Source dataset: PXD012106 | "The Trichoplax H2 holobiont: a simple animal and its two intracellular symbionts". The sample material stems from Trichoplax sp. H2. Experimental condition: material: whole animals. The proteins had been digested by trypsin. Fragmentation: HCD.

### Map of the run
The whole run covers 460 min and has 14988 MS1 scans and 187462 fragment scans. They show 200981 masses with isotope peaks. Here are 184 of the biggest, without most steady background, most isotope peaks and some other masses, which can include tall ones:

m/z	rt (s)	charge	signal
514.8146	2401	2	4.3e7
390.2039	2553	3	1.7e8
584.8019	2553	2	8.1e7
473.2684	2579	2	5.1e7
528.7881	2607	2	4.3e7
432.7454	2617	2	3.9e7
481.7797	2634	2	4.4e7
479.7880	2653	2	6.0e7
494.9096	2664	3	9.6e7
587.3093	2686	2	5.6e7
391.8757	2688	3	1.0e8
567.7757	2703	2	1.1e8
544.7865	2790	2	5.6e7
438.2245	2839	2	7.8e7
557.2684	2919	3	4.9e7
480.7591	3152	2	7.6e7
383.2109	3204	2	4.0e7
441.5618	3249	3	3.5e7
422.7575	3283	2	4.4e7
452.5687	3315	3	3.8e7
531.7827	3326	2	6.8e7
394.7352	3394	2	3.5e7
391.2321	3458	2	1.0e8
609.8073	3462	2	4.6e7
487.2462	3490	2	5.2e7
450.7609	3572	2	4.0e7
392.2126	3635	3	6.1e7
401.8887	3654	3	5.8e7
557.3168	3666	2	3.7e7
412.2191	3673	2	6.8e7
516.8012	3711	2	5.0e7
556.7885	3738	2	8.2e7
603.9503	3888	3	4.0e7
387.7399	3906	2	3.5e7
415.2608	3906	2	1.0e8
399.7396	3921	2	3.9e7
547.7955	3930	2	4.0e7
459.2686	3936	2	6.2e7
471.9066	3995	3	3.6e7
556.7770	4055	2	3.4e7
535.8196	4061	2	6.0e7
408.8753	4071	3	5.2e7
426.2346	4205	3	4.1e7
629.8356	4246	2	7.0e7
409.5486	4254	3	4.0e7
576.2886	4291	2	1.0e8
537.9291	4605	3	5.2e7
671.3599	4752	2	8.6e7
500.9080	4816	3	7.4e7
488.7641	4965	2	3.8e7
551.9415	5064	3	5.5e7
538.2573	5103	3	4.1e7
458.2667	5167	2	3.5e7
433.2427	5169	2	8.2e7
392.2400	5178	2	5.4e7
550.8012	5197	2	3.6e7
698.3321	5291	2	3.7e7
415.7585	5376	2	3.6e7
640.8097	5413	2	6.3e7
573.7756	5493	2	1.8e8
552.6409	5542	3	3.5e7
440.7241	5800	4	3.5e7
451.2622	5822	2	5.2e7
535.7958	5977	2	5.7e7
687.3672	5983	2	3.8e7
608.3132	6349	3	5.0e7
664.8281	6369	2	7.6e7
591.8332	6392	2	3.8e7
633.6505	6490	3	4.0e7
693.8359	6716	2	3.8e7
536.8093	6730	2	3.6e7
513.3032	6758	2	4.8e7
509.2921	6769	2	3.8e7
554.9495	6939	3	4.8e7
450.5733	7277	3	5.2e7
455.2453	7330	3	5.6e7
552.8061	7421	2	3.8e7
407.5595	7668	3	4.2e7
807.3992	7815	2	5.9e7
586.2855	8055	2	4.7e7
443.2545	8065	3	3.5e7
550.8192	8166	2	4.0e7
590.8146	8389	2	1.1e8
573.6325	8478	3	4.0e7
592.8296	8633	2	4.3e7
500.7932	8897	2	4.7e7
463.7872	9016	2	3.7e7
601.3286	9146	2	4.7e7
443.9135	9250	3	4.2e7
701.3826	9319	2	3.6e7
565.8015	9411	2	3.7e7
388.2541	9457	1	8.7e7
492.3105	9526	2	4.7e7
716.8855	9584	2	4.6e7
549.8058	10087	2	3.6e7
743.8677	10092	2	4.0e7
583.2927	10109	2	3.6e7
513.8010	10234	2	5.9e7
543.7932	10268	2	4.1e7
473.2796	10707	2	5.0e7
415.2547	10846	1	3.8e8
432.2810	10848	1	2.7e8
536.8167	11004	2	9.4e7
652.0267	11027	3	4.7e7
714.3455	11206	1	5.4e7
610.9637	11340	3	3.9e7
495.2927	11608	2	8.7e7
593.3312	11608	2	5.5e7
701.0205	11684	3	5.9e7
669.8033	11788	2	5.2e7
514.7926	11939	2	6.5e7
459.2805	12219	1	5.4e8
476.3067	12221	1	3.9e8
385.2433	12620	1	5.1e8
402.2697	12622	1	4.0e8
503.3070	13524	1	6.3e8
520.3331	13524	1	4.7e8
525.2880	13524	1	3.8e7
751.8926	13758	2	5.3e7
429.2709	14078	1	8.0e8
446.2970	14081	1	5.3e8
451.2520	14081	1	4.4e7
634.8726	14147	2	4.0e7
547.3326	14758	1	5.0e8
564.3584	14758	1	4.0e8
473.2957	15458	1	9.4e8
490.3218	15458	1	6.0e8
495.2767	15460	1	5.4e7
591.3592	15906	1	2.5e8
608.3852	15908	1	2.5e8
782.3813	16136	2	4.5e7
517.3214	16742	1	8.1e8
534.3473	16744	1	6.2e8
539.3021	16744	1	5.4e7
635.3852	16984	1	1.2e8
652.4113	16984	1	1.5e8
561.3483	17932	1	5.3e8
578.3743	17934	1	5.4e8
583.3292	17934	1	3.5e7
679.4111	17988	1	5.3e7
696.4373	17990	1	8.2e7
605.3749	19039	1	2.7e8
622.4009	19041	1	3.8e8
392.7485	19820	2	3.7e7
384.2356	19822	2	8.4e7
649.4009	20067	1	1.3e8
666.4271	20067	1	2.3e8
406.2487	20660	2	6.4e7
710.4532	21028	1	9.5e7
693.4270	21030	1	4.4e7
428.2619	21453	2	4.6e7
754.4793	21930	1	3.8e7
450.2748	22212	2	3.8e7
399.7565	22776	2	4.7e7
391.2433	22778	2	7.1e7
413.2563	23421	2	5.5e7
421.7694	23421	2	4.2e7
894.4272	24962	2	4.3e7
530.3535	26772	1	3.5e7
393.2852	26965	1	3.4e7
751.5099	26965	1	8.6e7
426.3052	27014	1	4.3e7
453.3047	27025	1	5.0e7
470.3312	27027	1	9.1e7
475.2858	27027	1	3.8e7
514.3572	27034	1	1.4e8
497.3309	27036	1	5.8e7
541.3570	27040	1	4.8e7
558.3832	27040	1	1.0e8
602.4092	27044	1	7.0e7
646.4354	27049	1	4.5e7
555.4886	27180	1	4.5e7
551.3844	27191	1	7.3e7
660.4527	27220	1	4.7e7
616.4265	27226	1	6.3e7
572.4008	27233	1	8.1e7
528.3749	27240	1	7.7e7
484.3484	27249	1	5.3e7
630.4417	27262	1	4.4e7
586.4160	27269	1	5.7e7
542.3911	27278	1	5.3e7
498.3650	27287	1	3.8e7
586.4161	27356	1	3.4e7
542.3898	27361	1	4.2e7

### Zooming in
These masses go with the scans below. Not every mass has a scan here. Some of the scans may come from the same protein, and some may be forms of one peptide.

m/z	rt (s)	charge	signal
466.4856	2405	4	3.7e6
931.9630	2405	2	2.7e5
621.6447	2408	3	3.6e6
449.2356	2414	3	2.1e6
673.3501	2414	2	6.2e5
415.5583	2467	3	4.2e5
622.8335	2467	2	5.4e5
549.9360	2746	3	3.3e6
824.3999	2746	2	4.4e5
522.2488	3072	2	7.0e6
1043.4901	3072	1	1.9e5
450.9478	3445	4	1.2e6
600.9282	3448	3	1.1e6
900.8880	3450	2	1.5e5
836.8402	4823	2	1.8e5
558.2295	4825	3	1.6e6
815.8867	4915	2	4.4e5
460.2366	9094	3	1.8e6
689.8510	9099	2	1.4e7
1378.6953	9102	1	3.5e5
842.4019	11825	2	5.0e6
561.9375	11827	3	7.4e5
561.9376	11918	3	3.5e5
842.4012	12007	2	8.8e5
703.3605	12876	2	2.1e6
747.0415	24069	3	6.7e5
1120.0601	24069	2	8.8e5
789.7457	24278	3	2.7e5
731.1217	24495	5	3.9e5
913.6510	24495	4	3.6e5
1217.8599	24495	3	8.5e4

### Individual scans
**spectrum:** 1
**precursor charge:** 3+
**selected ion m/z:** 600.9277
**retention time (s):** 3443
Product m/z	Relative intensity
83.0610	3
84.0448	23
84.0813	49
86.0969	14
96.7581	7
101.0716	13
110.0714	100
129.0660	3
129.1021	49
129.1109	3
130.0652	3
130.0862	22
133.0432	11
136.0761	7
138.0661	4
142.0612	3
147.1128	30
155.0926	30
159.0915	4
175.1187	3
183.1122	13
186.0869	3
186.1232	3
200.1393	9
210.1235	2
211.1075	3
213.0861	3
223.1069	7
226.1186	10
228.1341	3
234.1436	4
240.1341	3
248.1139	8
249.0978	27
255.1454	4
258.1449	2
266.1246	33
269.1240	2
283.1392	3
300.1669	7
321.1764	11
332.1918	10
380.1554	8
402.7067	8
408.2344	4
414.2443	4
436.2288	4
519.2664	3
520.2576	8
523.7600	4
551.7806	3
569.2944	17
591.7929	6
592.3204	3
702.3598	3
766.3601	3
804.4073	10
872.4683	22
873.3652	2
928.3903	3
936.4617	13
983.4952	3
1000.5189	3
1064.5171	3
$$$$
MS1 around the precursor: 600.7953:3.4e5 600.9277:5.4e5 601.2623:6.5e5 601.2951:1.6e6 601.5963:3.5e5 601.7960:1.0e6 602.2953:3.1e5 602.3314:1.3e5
Matched peaks: y1 (147.11) | y3 (519.27) | y6 (873.37) | b2 (186.12) | b3 (300.17) | b8 (928.39) | y1-H2O (129.10) | y1-NH3 (130.09) | b3-NH3 (283.14) | internal GNP (269.12) | immonium Q-NH3 (84.04) | immonium K-NH3 (84.08) | immonium Q (101.07) | immonium H (110.07) | immonium C(cam) (133.04) | immonium W (159.09)
Matches:
1. KGNPQQC[+57.0215]DC[+57.0215]GHWWK (confidence 90%)

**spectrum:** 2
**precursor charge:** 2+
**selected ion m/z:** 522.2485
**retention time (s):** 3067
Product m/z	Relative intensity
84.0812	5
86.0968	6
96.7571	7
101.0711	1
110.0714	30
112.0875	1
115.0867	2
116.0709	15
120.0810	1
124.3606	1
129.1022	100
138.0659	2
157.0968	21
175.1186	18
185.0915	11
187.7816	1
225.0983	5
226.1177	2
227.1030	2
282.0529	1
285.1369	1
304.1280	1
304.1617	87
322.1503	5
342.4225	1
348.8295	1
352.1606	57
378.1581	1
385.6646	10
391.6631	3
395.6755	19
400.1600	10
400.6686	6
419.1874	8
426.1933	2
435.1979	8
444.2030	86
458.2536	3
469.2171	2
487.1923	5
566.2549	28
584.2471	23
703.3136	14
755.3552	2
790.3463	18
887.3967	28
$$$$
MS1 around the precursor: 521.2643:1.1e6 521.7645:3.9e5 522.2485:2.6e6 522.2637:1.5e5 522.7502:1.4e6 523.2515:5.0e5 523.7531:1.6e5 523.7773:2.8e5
Matched peaks: y1 (175.12) | y2 (304.16) | y3 (419.19) | y4 (566.25) | y5 (703.31) | y5^2+ (352.16) | y6 (790.35) | y6^2+ (395.68) | y7 (887.40) | y7^2+ (444.20) | b2 (157.10) | a2 (129.10) | internal PS (185.09) | internal SH (225.10) | internal PSH (322.15) | internal HFD (400.16) | internal PSHF (469.22) | internal SHFD (487.19) | internal PSHFD (584.25) | immonium H (110.07) | immonium R-NH3 (112.09) | immonium F (120.08)
Matches:
1. GVPSHFDER (confidence 99%)

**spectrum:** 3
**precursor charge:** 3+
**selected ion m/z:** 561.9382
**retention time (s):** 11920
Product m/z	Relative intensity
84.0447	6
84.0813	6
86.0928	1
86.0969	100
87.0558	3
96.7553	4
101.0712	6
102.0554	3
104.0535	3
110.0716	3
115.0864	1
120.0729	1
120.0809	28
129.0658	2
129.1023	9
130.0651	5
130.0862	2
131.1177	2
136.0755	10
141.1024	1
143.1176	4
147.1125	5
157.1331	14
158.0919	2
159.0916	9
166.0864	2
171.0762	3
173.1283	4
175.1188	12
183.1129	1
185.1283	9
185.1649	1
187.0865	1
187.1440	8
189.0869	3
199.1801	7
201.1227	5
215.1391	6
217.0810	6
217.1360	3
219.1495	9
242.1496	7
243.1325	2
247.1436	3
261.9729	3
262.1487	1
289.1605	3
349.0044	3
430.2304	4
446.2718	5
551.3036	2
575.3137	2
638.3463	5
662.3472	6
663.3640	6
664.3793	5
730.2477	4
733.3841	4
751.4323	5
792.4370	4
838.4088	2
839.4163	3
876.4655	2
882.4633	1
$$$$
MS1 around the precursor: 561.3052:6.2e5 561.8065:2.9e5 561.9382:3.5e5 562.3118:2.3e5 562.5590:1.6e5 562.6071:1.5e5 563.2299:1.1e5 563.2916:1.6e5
Matched peaks: y1 (175.12) | y2 (262.15) | y4 (446.27) | y5 (575.31) | y6 (662.35) | y7 (733.38) | b2 (243.13) | y1-NH3 (158.09) | a2 (215.14) | internal AI-CO (157.13) | internal IS-CO (173.13) | internal IS-H2O (183.11) | internal AI (185.13) | internal SE-CO (189.09) | internal IS (201.12) | internal SE (217.08) | immonium E-H2O (84.04) | immonium L/I (86.10) | immonium N (87.06) | immonium E (102.06) | immonium Y (136.08) | immonium W (159.09)
Matches:
1. LETGNYSWASEAISR (confidence 99%)

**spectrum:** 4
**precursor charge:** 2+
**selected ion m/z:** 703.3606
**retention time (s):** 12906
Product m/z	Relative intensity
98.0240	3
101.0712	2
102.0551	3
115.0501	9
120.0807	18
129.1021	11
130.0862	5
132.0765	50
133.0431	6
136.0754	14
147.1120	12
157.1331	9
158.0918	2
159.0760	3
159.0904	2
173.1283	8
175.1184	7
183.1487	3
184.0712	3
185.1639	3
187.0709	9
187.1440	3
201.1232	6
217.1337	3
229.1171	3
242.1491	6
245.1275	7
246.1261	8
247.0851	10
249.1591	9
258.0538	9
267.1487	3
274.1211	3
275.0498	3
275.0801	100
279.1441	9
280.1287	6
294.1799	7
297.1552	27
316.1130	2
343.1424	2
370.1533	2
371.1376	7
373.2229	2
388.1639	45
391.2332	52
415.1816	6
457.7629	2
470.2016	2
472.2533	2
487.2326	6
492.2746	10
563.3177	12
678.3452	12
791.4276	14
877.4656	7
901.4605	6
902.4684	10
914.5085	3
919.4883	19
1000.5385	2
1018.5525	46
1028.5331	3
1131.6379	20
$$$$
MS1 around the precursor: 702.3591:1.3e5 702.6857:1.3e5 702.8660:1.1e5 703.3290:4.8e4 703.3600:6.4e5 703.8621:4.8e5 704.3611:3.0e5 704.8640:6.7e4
Matched peaks: y1 (147.11) | y2 (294.18) | y3 (391.23) | y5 (563.32) | y6 (678.35) | y7 (791.43) | y8 (919.49) | y9 (1018.55) | y10 (1131.64) | b2 (275.08) | b3 (388.16) | b4 (487.23) | y1-H2O (129.10) | y1-NH3 (130.09) | y3-H2O (373.22) | y9-H2O (1000.54) | b2-NH3 (258.05) | b3-H2O (370.15) | b3-NH3 (371.14) | b4-NH3 (470.20) | a2 (247.09) | internal DA-CO (159.08) | internal DA (187.07) | internal ID-CO (201.12) | internal PF-CO (217.13) | internal ID (229.12) | internal QI (242.15) | internal PF (245.13) | internal C[+57.0215]I-CO (246.13) | internal C[+57.0215]I (274.12) | immonium Q (101.07) | immonium F (120.08) | immonium C(cam) (133.04)
Matches:
1. NC[+57.0215]IVQIDATPFK (confidence 99%)

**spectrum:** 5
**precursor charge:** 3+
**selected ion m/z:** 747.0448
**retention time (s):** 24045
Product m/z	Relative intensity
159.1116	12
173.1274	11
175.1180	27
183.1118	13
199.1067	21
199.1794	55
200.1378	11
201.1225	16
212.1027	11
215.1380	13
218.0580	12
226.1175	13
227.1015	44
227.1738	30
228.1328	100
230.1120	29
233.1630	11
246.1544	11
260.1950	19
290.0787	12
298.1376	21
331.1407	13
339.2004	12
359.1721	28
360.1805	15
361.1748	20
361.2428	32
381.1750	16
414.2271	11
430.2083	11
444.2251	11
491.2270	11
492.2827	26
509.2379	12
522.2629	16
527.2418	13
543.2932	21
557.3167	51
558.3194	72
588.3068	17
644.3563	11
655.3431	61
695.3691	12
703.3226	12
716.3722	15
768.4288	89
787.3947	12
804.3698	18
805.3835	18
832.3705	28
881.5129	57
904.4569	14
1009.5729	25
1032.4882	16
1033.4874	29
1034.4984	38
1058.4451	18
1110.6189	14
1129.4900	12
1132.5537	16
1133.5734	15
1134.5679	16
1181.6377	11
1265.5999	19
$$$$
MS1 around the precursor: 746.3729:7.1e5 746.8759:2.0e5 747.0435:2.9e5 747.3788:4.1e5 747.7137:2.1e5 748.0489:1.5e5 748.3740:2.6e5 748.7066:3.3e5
Matched peaks: y2 (260.20) | y3 (361.24) | y4 (492.28) | y5 (655.34) | y6 (768.43) | y7 (881.51) | y8 (1009.57) | y9 (1110.62) | b2 (227.17) | b4 (444.23) | b5 (543.29) | b6 (703.32) | b7 (832.37) | b10 (1129.49) | y12-H2O^2+ (695.37) | a2 (199.18) | a7 (804.37) | internal PEA (298.14) | internal LGC[+57.0215] (331.14) | internal LGC[+57.0215]V (430.21) | internal IYMT (509.24) | internal PEATQ (527.24)
Matches:
1. ILGC[+57.0215]VC[+57.0215]EPEATQIIYMTLK (confidence 99%)

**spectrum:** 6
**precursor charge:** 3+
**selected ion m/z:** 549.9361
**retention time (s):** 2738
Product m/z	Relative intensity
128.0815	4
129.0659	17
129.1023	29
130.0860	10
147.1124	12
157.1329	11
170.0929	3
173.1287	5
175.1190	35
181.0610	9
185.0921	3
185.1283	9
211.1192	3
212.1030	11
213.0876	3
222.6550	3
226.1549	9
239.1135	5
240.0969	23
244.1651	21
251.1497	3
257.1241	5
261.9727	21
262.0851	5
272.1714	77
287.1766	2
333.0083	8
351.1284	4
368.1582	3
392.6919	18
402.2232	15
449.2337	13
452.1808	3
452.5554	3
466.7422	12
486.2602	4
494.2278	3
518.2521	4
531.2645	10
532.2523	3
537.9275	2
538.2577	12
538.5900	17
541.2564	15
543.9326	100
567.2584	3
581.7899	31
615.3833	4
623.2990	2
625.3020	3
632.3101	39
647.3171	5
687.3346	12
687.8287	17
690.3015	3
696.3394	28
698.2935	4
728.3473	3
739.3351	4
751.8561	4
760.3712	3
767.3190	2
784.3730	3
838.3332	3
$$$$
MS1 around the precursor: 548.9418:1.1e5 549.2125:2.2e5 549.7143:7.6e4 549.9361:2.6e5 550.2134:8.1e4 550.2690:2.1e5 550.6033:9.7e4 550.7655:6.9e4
Matched peaks: y1 (175.12) | y3^2+ (222.66) | y4^2+ (287.18) | y6^2+ (402.22) | y7^2+ (466.74) | y8^2+ (531.26) | y9^2+ (581.79) | y10^2+ (632.31) | y11^2+ (696.34) | y12^2+ (760.37) | b2 (257.12) | y10-H2O^2+ (623.30) | y11-H2O^2+ (687.33) | y11-NH3^2+ (687.83) | y12-NH3^2+ (751.86) | b2-H2O (239.11) | b2-NH3 (240.10) | b3-NH3 (368.16) | precursor-H2O^3+ (543.93)
Matches:
1. QQQTTEETEEIRR (confidence 99%)

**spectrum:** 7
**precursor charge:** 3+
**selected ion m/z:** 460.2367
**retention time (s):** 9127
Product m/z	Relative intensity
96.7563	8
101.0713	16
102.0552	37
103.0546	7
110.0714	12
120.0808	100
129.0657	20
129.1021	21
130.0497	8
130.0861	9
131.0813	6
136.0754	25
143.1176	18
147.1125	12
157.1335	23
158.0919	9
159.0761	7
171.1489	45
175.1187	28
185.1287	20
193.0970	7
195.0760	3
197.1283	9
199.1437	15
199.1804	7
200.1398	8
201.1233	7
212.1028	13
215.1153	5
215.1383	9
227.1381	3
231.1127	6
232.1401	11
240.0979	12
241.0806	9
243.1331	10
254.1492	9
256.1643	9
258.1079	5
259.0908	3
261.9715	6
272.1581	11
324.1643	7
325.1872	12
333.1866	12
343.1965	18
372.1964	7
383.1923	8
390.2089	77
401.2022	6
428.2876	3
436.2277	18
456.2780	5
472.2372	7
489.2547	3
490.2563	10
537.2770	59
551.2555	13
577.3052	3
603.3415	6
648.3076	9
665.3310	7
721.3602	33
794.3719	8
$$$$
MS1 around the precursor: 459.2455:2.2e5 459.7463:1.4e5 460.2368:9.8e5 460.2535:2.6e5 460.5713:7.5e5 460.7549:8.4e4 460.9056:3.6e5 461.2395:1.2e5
Matched peaks: y1 (175.12) | y2 (232.14) | y3 (333.19) | y4 (390.21) | y5 (537.28) | y6 (665.33) | y7 (794.37) | b2 (185.13) | b3 (272.16) | b4 (343.20) | b5 (456.28) | y1-NH3 (158.09) | y2-NH3 (215.12) | y4-H2O (372.20) | y6-NH3 (648.31) | y6-H2O^2+ (324.16) | b3-H2O (254.15) | b4-H2O (325.19) | a2 (157.13) | a5 (428.29) | internal AS-CO (131.08) | internal AS (159.08) | internal LE-CO (215.14) | internal EQ-H2O (240.10) | internal EE-H2O (241.08) | internal LE (243.13) | internal EQ (258.11) | internal EE (259.09) | internal SALE (401.20) | immonium Q (101.07) | immonium E (102.06) | immonium F (120.08)
Matches:
1. IASALEEQFGTGR (confidence 99%)

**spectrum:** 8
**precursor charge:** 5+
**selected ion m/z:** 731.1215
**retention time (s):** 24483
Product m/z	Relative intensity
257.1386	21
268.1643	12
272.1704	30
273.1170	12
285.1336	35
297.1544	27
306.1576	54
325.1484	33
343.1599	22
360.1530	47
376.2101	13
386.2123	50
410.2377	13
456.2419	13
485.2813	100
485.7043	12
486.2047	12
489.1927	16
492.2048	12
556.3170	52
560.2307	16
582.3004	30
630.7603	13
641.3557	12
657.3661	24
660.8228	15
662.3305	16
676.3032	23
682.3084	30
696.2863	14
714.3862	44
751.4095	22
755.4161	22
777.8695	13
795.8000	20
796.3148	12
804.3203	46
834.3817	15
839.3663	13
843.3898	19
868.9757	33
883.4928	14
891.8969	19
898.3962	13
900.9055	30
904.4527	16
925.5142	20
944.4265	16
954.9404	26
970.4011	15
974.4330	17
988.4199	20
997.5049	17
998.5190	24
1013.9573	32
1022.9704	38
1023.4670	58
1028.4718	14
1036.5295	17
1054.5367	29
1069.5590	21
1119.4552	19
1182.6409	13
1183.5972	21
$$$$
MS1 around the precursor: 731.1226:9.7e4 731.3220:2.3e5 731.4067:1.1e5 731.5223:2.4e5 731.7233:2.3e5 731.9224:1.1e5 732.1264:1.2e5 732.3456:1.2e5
Matched peaks: y2 (272.17) | y3 (386.21) | y4 (485.28) | y5 (556.32) | y6 (657.37) | y7 (714.39) | y10 (1054.54) | y12^2+ (660.82) | y14^2+ (777.87) | y15^2+ (843.39) | y16^2+ (900.91) | y17^2+ (974.43) | y18^2+ (1022.97) | y18^3+ (682.31) | b8 (988.42) | b9 (1119.46) | b9^2+ (560.23) | b12^2+ (696.29) | b14^2+ (804.32) | y10-H2O (1036.53) | y15-H2O^2+ (834.38) | y16-H2O^2+ (891.90) | y18-H2O^2+ (1013.96) | b7-H2O (839.37) | b8-H2O (970.40) | b8-H2O^2+ (485.70) | internal FH-CO (257.14) | internal TGN (273.12) | internal FH (285.13) | internal DPF (360.15) | b8-H2O^2+ M+1 (486.20) | y18^2+ M+1 (1023.47)
Matches:
1. EKFEHDAMMTGNTDPFDMSFHEGPWGTAVNPR (confidence 99%)

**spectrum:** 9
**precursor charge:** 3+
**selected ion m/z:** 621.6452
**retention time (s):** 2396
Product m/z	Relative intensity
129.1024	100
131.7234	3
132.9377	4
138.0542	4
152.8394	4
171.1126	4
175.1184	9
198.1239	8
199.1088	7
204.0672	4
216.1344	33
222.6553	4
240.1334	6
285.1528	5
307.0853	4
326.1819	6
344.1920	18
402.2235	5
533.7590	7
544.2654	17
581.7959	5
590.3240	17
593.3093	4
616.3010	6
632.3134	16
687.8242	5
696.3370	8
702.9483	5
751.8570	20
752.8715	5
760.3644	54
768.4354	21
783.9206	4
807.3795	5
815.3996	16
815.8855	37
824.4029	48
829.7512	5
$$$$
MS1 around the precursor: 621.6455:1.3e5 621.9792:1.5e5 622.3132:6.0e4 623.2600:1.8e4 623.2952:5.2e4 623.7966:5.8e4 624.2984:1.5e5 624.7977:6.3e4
Compared with scan 6, this peptide measures about 215.13 Da heavier. Shared peaks include scan 6's y1, y3^2+, y6^2+, y9^2+, y10^2+, y11^2+ and y12^2+.
Matched peaks: y1 (175.12) | y3^2+ (222.66) | y6^2+ (402.22) | y9^2+ (581.80) | y10^2+ (632.31) | y11^2+ (696.34) | y12^2+ (760.36) | y13^2+ (824.40) | b2 (216.13) | b3 (344.19) | y11-NH3^2+ (687.82) | y12-NH3^2+ (751.86) | y13-H2O^2+ (815.40) | y13-NH3^2+ (815.89) | b2-H2O (198.12) | b2-NH3 (199.11) | b3-H2O (326.18)
Matches:
1. SKQQQTTEETEEIRR (confidence 99%)

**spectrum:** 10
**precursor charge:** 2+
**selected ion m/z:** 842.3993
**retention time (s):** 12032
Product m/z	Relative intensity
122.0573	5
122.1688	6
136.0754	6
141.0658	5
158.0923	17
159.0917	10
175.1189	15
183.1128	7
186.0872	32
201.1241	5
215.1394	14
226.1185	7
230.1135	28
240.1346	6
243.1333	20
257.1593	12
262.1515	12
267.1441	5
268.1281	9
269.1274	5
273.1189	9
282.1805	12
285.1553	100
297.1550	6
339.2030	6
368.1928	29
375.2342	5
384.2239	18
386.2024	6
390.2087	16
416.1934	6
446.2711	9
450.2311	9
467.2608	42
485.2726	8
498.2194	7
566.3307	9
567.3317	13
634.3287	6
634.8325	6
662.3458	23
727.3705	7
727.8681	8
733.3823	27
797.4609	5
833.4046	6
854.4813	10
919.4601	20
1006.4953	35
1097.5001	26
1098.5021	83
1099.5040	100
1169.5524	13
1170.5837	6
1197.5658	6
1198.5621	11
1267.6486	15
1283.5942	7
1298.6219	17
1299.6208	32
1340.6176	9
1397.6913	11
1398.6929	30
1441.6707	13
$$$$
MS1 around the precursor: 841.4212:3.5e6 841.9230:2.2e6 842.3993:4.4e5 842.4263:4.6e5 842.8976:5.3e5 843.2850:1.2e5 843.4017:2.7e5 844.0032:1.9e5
Same neutral mass as scan 3, at another charge, but 2 min later. Shared peaks include scan 3's b2, y1, y2, y4, y6 and y7.
Matched peaks: y1 (175.12) | y2 (262.15) | y3 (375.23) | y4 (446.27) | y6 (662.35) | y7 (733.38) | y8 (919.46) | y9 (1006.50) | y10 (1169.55) | y11 (1283.59) | y12 (1340.62) | y13 (1441.67) | b2 (243.13) | y1-NH3 (158.09) | b5-NH3 (498.22) | a2 (215.14) | precursor-H2O^2+ (833.40) | internal TGN (273.12) | immonium Y (136.08) | immonium W (159.09)
Matches:
1. LETGNYSWASEAISR (confidence 99%)

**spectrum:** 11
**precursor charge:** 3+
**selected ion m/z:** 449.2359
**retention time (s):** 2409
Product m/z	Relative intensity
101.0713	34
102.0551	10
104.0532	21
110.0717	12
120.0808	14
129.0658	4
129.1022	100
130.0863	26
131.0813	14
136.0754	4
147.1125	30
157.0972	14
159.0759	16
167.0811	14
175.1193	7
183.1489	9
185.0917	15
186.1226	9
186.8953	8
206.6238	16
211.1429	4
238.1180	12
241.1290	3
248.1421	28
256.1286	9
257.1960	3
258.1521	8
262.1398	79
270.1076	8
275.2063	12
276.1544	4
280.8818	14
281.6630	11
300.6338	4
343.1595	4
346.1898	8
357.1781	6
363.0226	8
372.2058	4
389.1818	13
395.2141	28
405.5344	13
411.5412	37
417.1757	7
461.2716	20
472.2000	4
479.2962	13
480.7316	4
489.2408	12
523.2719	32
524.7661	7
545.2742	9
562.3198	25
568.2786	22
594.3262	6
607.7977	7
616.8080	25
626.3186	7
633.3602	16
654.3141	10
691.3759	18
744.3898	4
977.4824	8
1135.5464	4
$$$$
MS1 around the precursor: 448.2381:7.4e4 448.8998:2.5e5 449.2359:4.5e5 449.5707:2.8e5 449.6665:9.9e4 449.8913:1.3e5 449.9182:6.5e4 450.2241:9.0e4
Matched peaks: y1 (147.11) | y2 (276.15) | y4 (461.27) | y5 (562.32) | y5^2+ (281.66) | y6 (633.36) | y9 (977.48) | y9^2+ (489.24) | y10^2+ (524.77) | y11 (1135.55) | y11^2+ (568.28) | y12^2+ (616.81) | y12^3+ (411.54) | b2 (211.14) | y1-H2O (129.10) | y1-NH3 (130.09) | y7-NH3 (744.39) | y7-H2O^2+ (372.21) | y9-NH3^2+ (480.73) | y12-H2O^2+ (607.80) | a2 (183.15) | internal PSA-H2O (238.12) | internal PSA (256.13) | internal PSAS (343.16) | internal PSASE (472.20) | immonium Q (101.07) | immonium E (102.06)
Matches:
1. IPSASEQATGKEK (confidence 99%)

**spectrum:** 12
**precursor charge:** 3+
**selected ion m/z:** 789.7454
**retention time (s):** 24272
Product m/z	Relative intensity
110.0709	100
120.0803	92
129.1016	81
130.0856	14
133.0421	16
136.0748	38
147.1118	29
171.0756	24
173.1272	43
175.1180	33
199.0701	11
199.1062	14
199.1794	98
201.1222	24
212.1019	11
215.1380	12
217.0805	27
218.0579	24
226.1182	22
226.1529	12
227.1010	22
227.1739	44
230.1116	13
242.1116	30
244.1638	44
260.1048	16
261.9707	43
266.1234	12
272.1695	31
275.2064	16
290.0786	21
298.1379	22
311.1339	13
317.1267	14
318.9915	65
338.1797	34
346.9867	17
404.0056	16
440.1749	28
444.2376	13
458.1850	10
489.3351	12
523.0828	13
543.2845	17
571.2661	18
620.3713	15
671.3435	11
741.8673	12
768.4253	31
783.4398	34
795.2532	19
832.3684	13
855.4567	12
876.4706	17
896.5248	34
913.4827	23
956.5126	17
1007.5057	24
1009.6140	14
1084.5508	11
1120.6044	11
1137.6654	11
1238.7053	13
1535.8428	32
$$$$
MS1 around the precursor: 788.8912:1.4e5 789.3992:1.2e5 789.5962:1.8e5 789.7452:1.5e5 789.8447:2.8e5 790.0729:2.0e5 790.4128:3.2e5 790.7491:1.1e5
Relative to scan 5, the neutral mass is about 128.10 Da heavier. The peaks in common include that scan's b2 and b7. Shifted by that mass: scan 5's y3 to 489.34 (y4 here), y4 to 620.37 (y5 here), y5 to 783.44 (y6 here), y6 to 896.52 (y7 here), y7 to 1009.61 (y8 here).
Matched peaks: y1 (147.11) | y2 (275.21) | y4 (489.34) | y5 (620.37) | y6 (783.44) | y7 (896.52) | y8 (1009.61) | y9 (1137.67) | y10 (1238.71) | y13 (1535.84) | y13^2+ (768.43) | b2 (227.17) | b7 (832.37) | y1-H2O (129.10) | y1-NH3 (130.09) | a2 (199.18) | internal PEA (298.14) | internal GC[+57.0215]V (317.13) | immonium C(cam) (133.04) | immonium Y (136.07)
Matches:
1. ILGC[+57.0215]VC[+57.0215]EPEATQIIYMTLKK (confidence 99%)

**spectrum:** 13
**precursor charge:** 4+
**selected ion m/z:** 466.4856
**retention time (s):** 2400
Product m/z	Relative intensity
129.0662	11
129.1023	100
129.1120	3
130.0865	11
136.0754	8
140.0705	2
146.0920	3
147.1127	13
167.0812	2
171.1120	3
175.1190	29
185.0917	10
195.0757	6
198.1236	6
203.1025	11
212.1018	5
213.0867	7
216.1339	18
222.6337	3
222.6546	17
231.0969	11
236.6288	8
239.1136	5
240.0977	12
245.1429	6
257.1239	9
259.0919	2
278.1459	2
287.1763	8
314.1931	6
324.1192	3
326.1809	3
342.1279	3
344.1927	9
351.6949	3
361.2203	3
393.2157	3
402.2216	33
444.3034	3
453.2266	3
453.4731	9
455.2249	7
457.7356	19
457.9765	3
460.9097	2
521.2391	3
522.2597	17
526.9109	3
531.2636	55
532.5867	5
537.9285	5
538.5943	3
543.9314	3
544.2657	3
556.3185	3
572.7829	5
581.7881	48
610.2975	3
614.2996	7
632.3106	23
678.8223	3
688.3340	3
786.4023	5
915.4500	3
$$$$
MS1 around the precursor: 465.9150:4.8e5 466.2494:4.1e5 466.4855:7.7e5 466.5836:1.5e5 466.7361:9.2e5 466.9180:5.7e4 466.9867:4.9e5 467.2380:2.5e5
The same neutral mass as scan 9, in a different charge state and at about the same time. The peaks in common include that scan's b2, b3, y1, y3^2+, y6^2+, y9^2+ and y10^2+.
Matched peaks: y1 (175.12) | y3 (444.30) | y3^2+ (222.65) | y4^2+ (287.18) | y5^2+ (351.69) | y6^2+ (402.22) | y8^2+ (531.26) | y9^2+ (581.79) | y10^2+ (632.31) | b2 (216.13) | b3 (344.19) | b4^2+ (236.63) | y2-NH3 (314.19) | y4-NH3 (556.32) | y6-NH3 (786.40) | y6-H2O^2+ (393.22) | y7-NH3 (915.45) | y7-H2O^2+ (457.74) | y8-H2O^2+ (522.26) | y9-H2O^2+ (572.78) | b2-H2O (198.12) | b3-H2O (326.18) | b4-NH3 (455.22) | internal TT-H2O (185.09) | internal TT (203.10) | internal TE-H2O (213.09) | internal TE (231.10) | internal QQ (257.12) | internal EE (259.09) | immonium R (129.11)
Matches:
1. SKQQQTTEETEEIRR (confidence 99%)

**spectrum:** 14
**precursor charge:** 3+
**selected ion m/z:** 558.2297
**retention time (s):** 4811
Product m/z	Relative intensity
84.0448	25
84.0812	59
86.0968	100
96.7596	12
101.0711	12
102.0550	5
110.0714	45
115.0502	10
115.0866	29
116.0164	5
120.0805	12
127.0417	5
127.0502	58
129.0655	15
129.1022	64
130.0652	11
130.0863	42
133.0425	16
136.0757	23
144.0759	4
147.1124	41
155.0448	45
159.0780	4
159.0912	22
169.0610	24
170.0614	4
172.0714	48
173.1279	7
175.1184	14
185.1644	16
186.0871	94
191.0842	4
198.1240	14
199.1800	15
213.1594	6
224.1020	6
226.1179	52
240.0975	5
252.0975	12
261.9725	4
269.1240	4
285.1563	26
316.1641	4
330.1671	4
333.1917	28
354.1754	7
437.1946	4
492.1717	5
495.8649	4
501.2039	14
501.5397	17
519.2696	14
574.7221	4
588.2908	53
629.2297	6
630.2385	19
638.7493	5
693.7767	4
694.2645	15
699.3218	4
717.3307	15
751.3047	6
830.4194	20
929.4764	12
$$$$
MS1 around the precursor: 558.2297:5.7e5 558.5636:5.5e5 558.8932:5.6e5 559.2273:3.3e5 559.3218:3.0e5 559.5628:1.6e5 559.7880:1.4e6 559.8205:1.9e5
Compared with scan 1, this peptide measures about 128.09 Da lighter. The peaks in common include that scan's y1 and y3. Shifted by that mass: that scan's b3 to 172.07 (b2 here).
Matched peaks: y1 (147.11) | y2 (333.19) | y3 (519.27) | y6^2+ (437.19) | y8^2+ (574.72) | y9^2+ (638.75) | y11^2+ (751.30) | y11^3+ (501.20) | b2 (172.07) | b3 (269.12) | y1-H2O (129.10) | y1-NH3 (130.09) | y2-NH3 (316.16) | y9-NH3^2+ (630.24) | y10-H2O^2+ (693.78) | y10-NH3^2+ (694.26) | b2-NH3 (155.04) | b3-NH3 (252.10) | a2 (144.08) | internal PQQ (354.18) | internal PQQC[+57.0215]D (629.23) | immonium Q-NH3 (84.04) | immonium K-NH3 (84.08) | immonium Q (101.07) | immonium H (110.07) | immonium C(cam) (133.04) | immonium W (159.09) | y11^3+ M+1 (501.54)
Matches:
1. GNPQQC[+57.0215]DC[+57.0215]GHWWK (confidence 99%)
Probably co-isolated: GQVIEPGC[+57.0215]VR (2+), giving y1 (175.12) | b2 (186.09) | b3 (285.16) | y5 (588.29) | y6 (717.33) | y7 (830.42)

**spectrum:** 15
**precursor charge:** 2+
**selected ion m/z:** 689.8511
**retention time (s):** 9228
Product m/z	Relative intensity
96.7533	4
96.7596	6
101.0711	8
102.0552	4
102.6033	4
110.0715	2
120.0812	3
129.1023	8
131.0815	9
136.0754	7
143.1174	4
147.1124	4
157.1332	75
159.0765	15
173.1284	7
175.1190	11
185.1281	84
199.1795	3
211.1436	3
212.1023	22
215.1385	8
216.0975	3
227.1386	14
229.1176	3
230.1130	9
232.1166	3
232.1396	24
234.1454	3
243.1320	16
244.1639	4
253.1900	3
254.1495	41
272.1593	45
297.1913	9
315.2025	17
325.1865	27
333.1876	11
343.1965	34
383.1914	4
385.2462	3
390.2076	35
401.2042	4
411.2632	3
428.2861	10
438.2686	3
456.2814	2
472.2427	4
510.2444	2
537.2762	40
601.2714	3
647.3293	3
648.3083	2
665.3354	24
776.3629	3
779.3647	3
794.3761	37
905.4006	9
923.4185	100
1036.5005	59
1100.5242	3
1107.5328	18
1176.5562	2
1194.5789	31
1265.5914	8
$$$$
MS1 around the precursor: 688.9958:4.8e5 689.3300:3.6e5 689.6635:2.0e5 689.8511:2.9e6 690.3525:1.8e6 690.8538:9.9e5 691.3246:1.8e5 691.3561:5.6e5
Same neutral mass as scan 7, in a different charge state, but 2 min later. Shared peaks include scan 7's b5, y1, y2, y3, y4, y5, y6 and y7.
Matched peaks: y1 (175.12) | y2 (232.14) | y3 (333.19) | y4 (390.21) | y5 (537.28) | y6 (665.34) | y7 (794.38) | y8 (923.42) | y9 (1036.50) | y10 (1107.53) | y11 (1194.58) | b2 (185.13) | b3 (272.16) | b4 (343.20) | b5 (456.28) | y6-H2O (647.33) | y6-NH3 (648.31) | y7-H2O (776.36) | y8-H2O (905.40) | y9-NH3^2+ (510.24) | y11-H2O (1176.56) | b3-H2O (254.15) | b4-H2O (325.19) | b5-H2O (438.27) | a2 (157.13) | a3 (244.16) | a4 (315.20) | a5 (428.29) | internal AS-CO (131.08) | internal AS (159.08) | internal ASA-H2O (212.10) | internal LE-CO (215.14) | internal GTG (216.10) | internal ASA (230.11) | internal LE (243.13) | internal SALE (401.20) | immonium Q (101.07) | immonium E (102.06) | immonium F (120.08)
Matches:
1. IASALEEQFGTGR (confidence 99%)

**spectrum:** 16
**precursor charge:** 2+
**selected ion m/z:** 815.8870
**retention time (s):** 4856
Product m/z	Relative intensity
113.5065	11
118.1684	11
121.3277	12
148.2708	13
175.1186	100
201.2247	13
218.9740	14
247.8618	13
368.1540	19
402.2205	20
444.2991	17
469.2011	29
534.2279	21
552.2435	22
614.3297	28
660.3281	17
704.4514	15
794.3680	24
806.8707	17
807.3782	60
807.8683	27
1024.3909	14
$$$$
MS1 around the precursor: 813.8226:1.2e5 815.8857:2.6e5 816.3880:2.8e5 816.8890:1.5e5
Compared with scan 13, this peptide measures about 232.15 Da lighter. The peaks in common include scan 13's y1, y3 and y6^2+.
Matched peaks: y1 (175.12) | y3 (444.30) | y6^2+ (402.22) | b3 (368.15) | b4 (469.20) | b5-H2O (552.24) | precursor-H2O^2+ (806.87) | precursor-NH3^2+ (807.38)
Matches:
1. [-17.0265]-QQQTTEETEEIRR (confidence 90%)

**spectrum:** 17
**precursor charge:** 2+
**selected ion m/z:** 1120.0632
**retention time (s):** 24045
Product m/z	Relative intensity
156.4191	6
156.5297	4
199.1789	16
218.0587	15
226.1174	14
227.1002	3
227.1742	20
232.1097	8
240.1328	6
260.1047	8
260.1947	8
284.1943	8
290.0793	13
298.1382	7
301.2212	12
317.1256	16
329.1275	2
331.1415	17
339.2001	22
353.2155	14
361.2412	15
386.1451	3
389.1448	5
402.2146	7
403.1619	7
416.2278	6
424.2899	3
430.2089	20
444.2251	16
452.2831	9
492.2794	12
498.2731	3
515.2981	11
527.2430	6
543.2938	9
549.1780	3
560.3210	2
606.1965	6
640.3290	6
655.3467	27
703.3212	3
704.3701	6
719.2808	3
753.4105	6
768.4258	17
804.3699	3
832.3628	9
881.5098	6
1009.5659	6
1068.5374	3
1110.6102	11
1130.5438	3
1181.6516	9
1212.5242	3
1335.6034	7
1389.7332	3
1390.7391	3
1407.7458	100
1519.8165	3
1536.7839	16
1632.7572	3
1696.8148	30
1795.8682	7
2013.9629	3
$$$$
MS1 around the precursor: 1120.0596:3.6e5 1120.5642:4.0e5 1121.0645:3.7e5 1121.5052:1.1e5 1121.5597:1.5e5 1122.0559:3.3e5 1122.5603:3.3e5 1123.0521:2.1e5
Same neutral mass as scan 5, in a different charge state and at about the same time. Recurring here: that scan's y2, y3, y4, y5, y6, y7, y8 and y9.
Matched peaks: y2 (260.19) | y3 (361.24) | y4 (492.28) | y5 (655.35) | y6 (768.43) | y7 (881.51) | y8 (1009.57) | y9 (1110.61) | y10 (1181.65) | y12 (1407.75) | y12^2+ (704.37) | y13 (1536.78) | y14 (1696.81) | y15 (1795.87) | b2 (227.17) | b3 (284.19) | b4 (444.23) | b5 (543.29) | b6 (703.32) | b7 (832.36) | y12-H2O (1389.73) | b11-H2O (1212.52) | a2 (199.18) | a4 (416.23) | a5 (515.30) | a7 (804.37) | internal GC[+57.0215] (218.06) | internal EP (227.10) | internal C[+57.0215]V-CO (232.11) | internal C[+57.0215]V (260.10) | internal C[+57.0215]E (290.08) | internal PEA (298.14) | internal GC[+57.0215]V (317.13) | internal LGC[+57.0215] (331.14) | internal VC[+57.0215]E (389.14) | internal LGC[+57.0215]V (430.21) | internal PEATQ (527.24) | internal C[+57.0215]VC[+57.0215]E (549.18) | internal PEATQI (640.33) | y12-H2O M+1 (1390.74)
Matches:
1. ILGC[+57.0215]VC[+57.0215]EPEATQIIYMTLK (confidence 99%)

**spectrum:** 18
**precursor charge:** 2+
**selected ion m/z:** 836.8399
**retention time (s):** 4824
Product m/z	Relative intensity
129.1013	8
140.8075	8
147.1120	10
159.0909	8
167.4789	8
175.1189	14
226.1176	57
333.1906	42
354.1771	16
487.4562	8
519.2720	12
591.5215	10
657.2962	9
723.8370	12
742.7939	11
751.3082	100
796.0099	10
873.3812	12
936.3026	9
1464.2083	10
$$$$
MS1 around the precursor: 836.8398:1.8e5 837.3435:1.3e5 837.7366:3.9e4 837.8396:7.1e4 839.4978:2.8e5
Same neutral mass as scan 14, in a different charge state and at about the same time. Shared peaks include scan 14's y1, y2, y3 and y11^2+.
Matched peaks: y1 (147.11) | y2 (333.19) | y3 (519.27) | y6 (873.38) | y11^2+ (751.31) | y1-H2O (129.10) | y11-NH3^2+ (742.79) | internal PQ (226.12) | internal PQQ (354.18) | immonium W (159.09)
Matches:
1. GNPQQC[+57.0215]DC[+57.0215]GHWWK (confidence 90%)

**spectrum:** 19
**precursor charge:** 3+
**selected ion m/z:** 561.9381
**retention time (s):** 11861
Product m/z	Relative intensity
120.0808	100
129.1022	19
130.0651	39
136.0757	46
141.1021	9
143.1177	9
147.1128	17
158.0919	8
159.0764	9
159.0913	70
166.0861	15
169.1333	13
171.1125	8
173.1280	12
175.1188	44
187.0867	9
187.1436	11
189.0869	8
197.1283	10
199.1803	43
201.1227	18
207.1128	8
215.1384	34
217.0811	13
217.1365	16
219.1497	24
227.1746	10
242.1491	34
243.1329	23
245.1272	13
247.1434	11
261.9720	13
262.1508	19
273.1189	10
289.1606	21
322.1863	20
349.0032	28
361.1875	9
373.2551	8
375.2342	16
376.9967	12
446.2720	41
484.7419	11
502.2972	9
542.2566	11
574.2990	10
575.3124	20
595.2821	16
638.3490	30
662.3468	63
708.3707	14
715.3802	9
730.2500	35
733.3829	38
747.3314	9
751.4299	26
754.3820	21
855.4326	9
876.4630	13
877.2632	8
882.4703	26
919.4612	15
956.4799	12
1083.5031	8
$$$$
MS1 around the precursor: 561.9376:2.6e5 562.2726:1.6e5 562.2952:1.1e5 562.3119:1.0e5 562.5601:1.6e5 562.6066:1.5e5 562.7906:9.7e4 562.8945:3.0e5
The same precursor as scan 3. Shared peaks include that scan's b2, y1, y2, y4, y5, y6 and y7.
Matched peaks: y1 (175.12) | y2 (262.15) | y3 (375.23) | y4 (446.27) | y5 (575.31) | y6 (662.35) | y7 (733.38) | y8 (919.46) | b2 (243.13) | y1-NH3 (158.09) | y2-NH3 (245.13) | b7-H2O (747.33) | a2 (215.14) | internal TGN (273.12) | immonium Y (136.08) | immonium W (159.09)
Matches:
1. LETGNYSWASEAISR (confidence 99%)

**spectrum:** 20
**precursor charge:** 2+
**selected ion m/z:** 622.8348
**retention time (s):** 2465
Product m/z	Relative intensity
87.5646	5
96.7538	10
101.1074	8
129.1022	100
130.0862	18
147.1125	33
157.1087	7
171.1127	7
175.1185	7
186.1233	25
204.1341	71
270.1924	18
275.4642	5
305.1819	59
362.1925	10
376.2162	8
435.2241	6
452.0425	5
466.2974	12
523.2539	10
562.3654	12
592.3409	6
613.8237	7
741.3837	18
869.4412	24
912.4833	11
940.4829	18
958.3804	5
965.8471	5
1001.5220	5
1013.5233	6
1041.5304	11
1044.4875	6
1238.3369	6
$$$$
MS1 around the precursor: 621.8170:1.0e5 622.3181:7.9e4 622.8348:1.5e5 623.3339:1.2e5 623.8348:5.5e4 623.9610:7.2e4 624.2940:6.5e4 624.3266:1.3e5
Matched peaks: y1 (147.11) | y2 (204.13) | y3 (305.18) | y4 (376.22) | b2 (270.19) | b7 (741.38) | b8 (869.44) | b8^2+ (435.22) | b9 (940.48) | b10 (1041.53) | y1-H2O (129.10) | y1-NH3 (130.09) | y2-H2O (186.12) | b7-H2O^2+ (362.19) | a9 (912.48) | precursor-H2O^2+ (613.82) | immonium K (101.11)
Matches:
1. RIPSASEQATGK (confidence 99%)

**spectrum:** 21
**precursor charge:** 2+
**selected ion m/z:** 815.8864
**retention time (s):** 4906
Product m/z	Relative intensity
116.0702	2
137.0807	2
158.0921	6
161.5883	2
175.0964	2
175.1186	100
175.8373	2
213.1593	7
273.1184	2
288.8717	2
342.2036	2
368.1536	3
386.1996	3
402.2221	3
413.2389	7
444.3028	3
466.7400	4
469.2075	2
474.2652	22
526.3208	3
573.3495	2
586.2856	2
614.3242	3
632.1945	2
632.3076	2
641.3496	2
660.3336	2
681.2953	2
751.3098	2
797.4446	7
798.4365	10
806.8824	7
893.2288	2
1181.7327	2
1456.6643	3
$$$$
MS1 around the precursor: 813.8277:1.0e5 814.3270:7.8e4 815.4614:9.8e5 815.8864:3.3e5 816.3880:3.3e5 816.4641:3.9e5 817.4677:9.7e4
Same precursor as scan 16. Recurring here: that scan's b3, b4, y1, y3 and y6^2+.
Matched peaks: y1 (175.12) | y3 (444.30) | y4 (573.35) | y6^2+ (402.22) | y7^2+ (466.74) | y10^2+ (632.31) | b3 (368.15) | b4 (469.21) | b12 (1456.66) | y1-NH3 (158.09) | b6-H2O (681.30) | precursor-H2O^2+ (806.88)
Matches:
1. [-17.0265]-QQQTTEETEEIRR (confidence 99%)

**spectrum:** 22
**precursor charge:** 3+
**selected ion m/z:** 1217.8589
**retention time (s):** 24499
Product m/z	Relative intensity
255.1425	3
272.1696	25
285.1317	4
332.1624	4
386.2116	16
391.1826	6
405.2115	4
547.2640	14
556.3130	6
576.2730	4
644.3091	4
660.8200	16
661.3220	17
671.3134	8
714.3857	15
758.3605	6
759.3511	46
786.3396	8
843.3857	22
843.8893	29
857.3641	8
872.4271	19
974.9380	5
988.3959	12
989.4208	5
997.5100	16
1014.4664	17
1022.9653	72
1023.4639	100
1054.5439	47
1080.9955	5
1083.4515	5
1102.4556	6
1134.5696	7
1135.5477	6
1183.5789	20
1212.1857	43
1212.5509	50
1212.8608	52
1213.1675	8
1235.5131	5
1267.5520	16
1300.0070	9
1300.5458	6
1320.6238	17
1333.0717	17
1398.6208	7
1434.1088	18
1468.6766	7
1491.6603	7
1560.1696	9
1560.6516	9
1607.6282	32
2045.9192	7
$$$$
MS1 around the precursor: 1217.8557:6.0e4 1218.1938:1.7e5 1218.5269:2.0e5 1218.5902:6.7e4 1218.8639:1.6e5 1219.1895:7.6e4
The same neutral mass as scan 8, at another charge and at about the same time. Shared peaks include scan 8's y2, y3, y5, y7, y10, y12^2+, y15^2+ and y18^2+.
Matched peaks: y2 (272.17) | y3 (386.21) | y5 (556.31) | y7 (714.39) | y9 (997.51) | y10 (1054.54) | y11 (1183.58) | y12 (1320.62) | y12^2+ (660.82) | y15^2+ (843.39) | y18^2+ (1022.97) | b3 (405.21) | b5 (671.31) | b6 (786.34) | b7 (857.36) | b8 (988.40) | b14 (1607.63) | y2-NH3 (255.14) | y18-NH3^2+ (1014.47) | precursor-NH3^3+ (1212.19) | internal FH (285.13) | y12^2+ M+1 (661.32) | y15^2+ M+1 (843.89) | y18^2+ M+1 (1023.46)
Matches:
1. EKFEHDAMMTGNTDPFDMSFHEGPWGTAVNPR (confidence 90%)

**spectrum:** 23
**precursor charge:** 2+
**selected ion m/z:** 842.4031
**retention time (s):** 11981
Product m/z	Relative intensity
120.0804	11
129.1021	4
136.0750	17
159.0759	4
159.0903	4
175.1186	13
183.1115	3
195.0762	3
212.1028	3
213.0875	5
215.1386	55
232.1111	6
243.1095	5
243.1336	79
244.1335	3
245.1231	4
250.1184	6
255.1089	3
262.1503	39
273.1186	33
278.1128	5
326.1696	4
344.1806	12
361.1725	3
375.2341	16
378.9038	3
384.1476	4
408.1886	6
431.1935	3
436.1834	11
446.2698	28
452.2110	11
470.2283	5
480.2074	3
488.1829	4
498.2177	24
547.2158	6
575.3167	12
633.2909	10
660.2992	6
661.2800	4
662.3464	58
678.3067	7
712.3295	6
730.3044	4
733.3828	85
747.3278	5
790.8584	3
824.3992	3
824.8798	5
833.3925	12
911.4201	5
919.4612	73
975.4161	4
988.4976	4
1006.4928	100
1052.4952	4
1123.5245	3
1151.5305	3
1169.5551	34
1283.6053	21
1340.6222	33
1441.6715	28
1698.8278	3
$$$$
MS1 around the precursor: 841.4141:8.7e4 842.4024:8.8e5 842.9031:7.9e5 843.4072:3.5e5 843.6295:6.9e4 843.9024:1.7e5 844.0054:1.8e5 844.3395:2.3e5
The same neutral mass as scan 19, in a different charge state, but 2 min later. Shared peaks include that scan's y1, y2, y3, y4, y5, y6, y7 and y8.
Matched peaks: y1 (175.12) | y2 (262.15) | y3 (375.23) | y4 (446.27) | y5 (575.32) | y6 (662.35) | y7 (733.38) | y8 (919.46) | y9 (1006.49) | y10 (1169.56) | y11 (1283.61) | y12 (1340.62) | y13 (1441.67) | b2 (243.13) | b3 (344.18) | b6 (678.31) | y2-NH3 (245.12) | y13-H2O^2+ (712.33) | b3-H2O (326.17) | b5-NH3 (498.22) | b6-H2O (660.30) | b6-NH3 (661.28) | b7-H2O (747.33) | a2 (215.14) | precursor-H2O^2+ (833.39) | internal TG (159.08) | internal NY-CO (250.12) | internal TGN-H2O (255.11) | internal TGN (273.12) | internal NY (278.11) | internal TGNY (436.18) | immonium Y (136.08) | immonium W (159.09)
Matches:
1. LETGNYSWASEAISR (confidence 99%)

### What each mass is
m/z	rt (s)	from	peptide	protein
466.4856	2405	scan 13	SKQQQTTEETEEIRR	40S ribosomal protein S8 (B3SA16)
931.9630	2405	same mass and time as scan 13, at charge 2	SKQQQTTEETEEIRR	40S ribosomal protein S8 (B3SA16)
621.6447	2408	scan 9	SKQQQTTEETEEIRR	40S ribosomal protein S8 (B3SA16)
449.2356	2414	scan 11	IPSASEQATGKEK	Cytochrome c oxidase subunit 5B, mitochondrial (B3S274)
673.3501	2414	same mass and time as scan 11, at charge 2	IPSASEQATGKEK	Cytochrome c oxidase subunit 5B, mitochondrial (B3S274)
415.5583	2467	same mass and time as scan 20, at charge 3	RIPSASEQATGK	Cytochrome c oxidase subunit 5B, mitochondrial (B3S274)
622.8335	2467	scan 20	RIPSASEQATGK	Cytochrome c oxidase subunit 5B, mitochondrial (B3S274)
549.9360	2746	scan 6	QQQTTEETEEIRR	40S ribosomal protein S8 (B3SA16)
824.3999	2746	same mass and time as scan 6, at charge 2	QQQTTEETEEIRR	40S ribosomal protein S8 (B3SA16)
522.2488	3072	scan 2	GVPSHFDER	Cytochrome c oxidase subunit 5B, mitochondrial (B3S274)
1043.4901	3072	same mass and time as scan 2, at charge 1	GVPSHFDER	Cytochrome c oxidase subunit 5B, mitochondrial (B3S274)
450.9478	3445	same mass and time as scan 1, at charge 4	KGNPQQC[+57.0215]DC[+57.0215]GHWWK	Cytochrome c oxidase subunit 5B, mitochondrial (B3S274)
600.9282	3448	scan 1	KGNPQQC[+57.0215]DC[+57.0215]GHWWK	Cytochrome c oxidase subunit 5B, mitochondrial (B3S274)
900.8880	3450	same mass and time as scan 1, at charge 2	KGNPQQC[+57.0215]DC[+57.0215]GHWWK	Cytochrome c oxidase subunit 5B, mitochondrial (B3S274)
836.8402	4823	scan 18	GNPQQC[+57.0215]DC[+57.0215]GHWWK	Cytochrome c oxidase subunit 5B, mitochondrial (B3S274)
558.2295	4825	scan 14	GNPQQC[+57.0215]DC[+57.0215]GHWWK	Cytochrome c oxidase subunit 5B, mitochondrial (B3S274)
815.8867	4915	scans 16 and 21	[-17.0265]-QQQTTEETEEIRR	40S ribosomal protein S8 (B3SA16)
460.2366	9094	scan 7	IASALEEQFGTGR	40S ribosomal protein S8 (B3SA16)
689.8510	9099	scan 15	IASALEEQFGTGR	40S ribosomal protein S8 (B3SA16)
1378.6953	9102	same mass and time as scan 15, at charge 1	IASALEEQFGTGR	40S ribosomal protein S8 (B3SA16)
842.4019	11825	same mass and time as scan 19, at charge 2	LETGNYSWASEAISR	40S ribosomal protein S8 (B3SA16)
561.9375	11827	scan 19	LETGNYSWASEAISR	40S ribosomal protein S8 (B3SA16)
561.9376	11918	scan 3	LETGNYSWASEAISR	40S ribosomal protein S8 (B3SA16)
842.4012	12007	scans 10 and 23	LETGNYSWASEAISR	40S ribosomal protein S8 (B3SA16)
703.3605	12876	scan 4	NC[+57.0215]IVQIDATPFK	40S ribosomal protein S8 (B3SA16)
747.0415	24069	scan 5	ILGC[+57.0215]VC[+57.0215]EPEATQIIYMTLK	Cytochrome c oxidase subunit 5B, mitochondrial (B3S274)
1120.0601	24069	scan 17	ILGC[+57.0215]VC[+57.0215]EPEATQIIYMTLK	Cytochrome c oxidase subunit 5B, mitochondrial (B3S274)
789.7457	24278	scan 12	ILGC[+57.0215]VC[+57.0215]EPEATQIIYMTLKK	Cytochrome c oxidase subunit 5B, mitochondrial (B3S274)
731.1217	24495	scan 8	EKFEHDAMMTGNTDPFDMSFHEGPWGTAVNPR	Cytochrome c oxidase subunit 5B, mitochondrial (B3S274)
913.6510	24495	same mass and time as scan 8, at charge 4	EKFEHDAMMTGNTDPFDMSFHEGPWGTAVNPR	Cytochrome c oxidase subunit 5B, mitochondrial (B3S274)
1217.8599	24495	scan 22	EKFEHDAMMTGNTDPFDMSFHEGPWGTAVNPR	Cytochrome c oxidase subunit 5B, mitochondrial (B3S274)

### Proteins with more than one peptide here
- Scans 1, 2, 5, 8, 11, 12, 14, 17, 18, 20 and 22: 8 peptides of Cytochrome c oxidase subunit 5B, mitochondrial (TRIADDRAFT_64068, B3S274, Trichoplax adhaerens). These scans cover residues 58-143 of its 148 residues.
- Scans 3, 4, 6, 7, 9, 10, 13, 15, 16, 19, 21 and 23: 5 peptides of 40S ribosomal protein S8 (TRIADDRAFT_32098, B3SA16, Trichoplax adhaerens). These scans cover residues 63-77, 102-113, 129-143 and 160-172 of its 210 residues.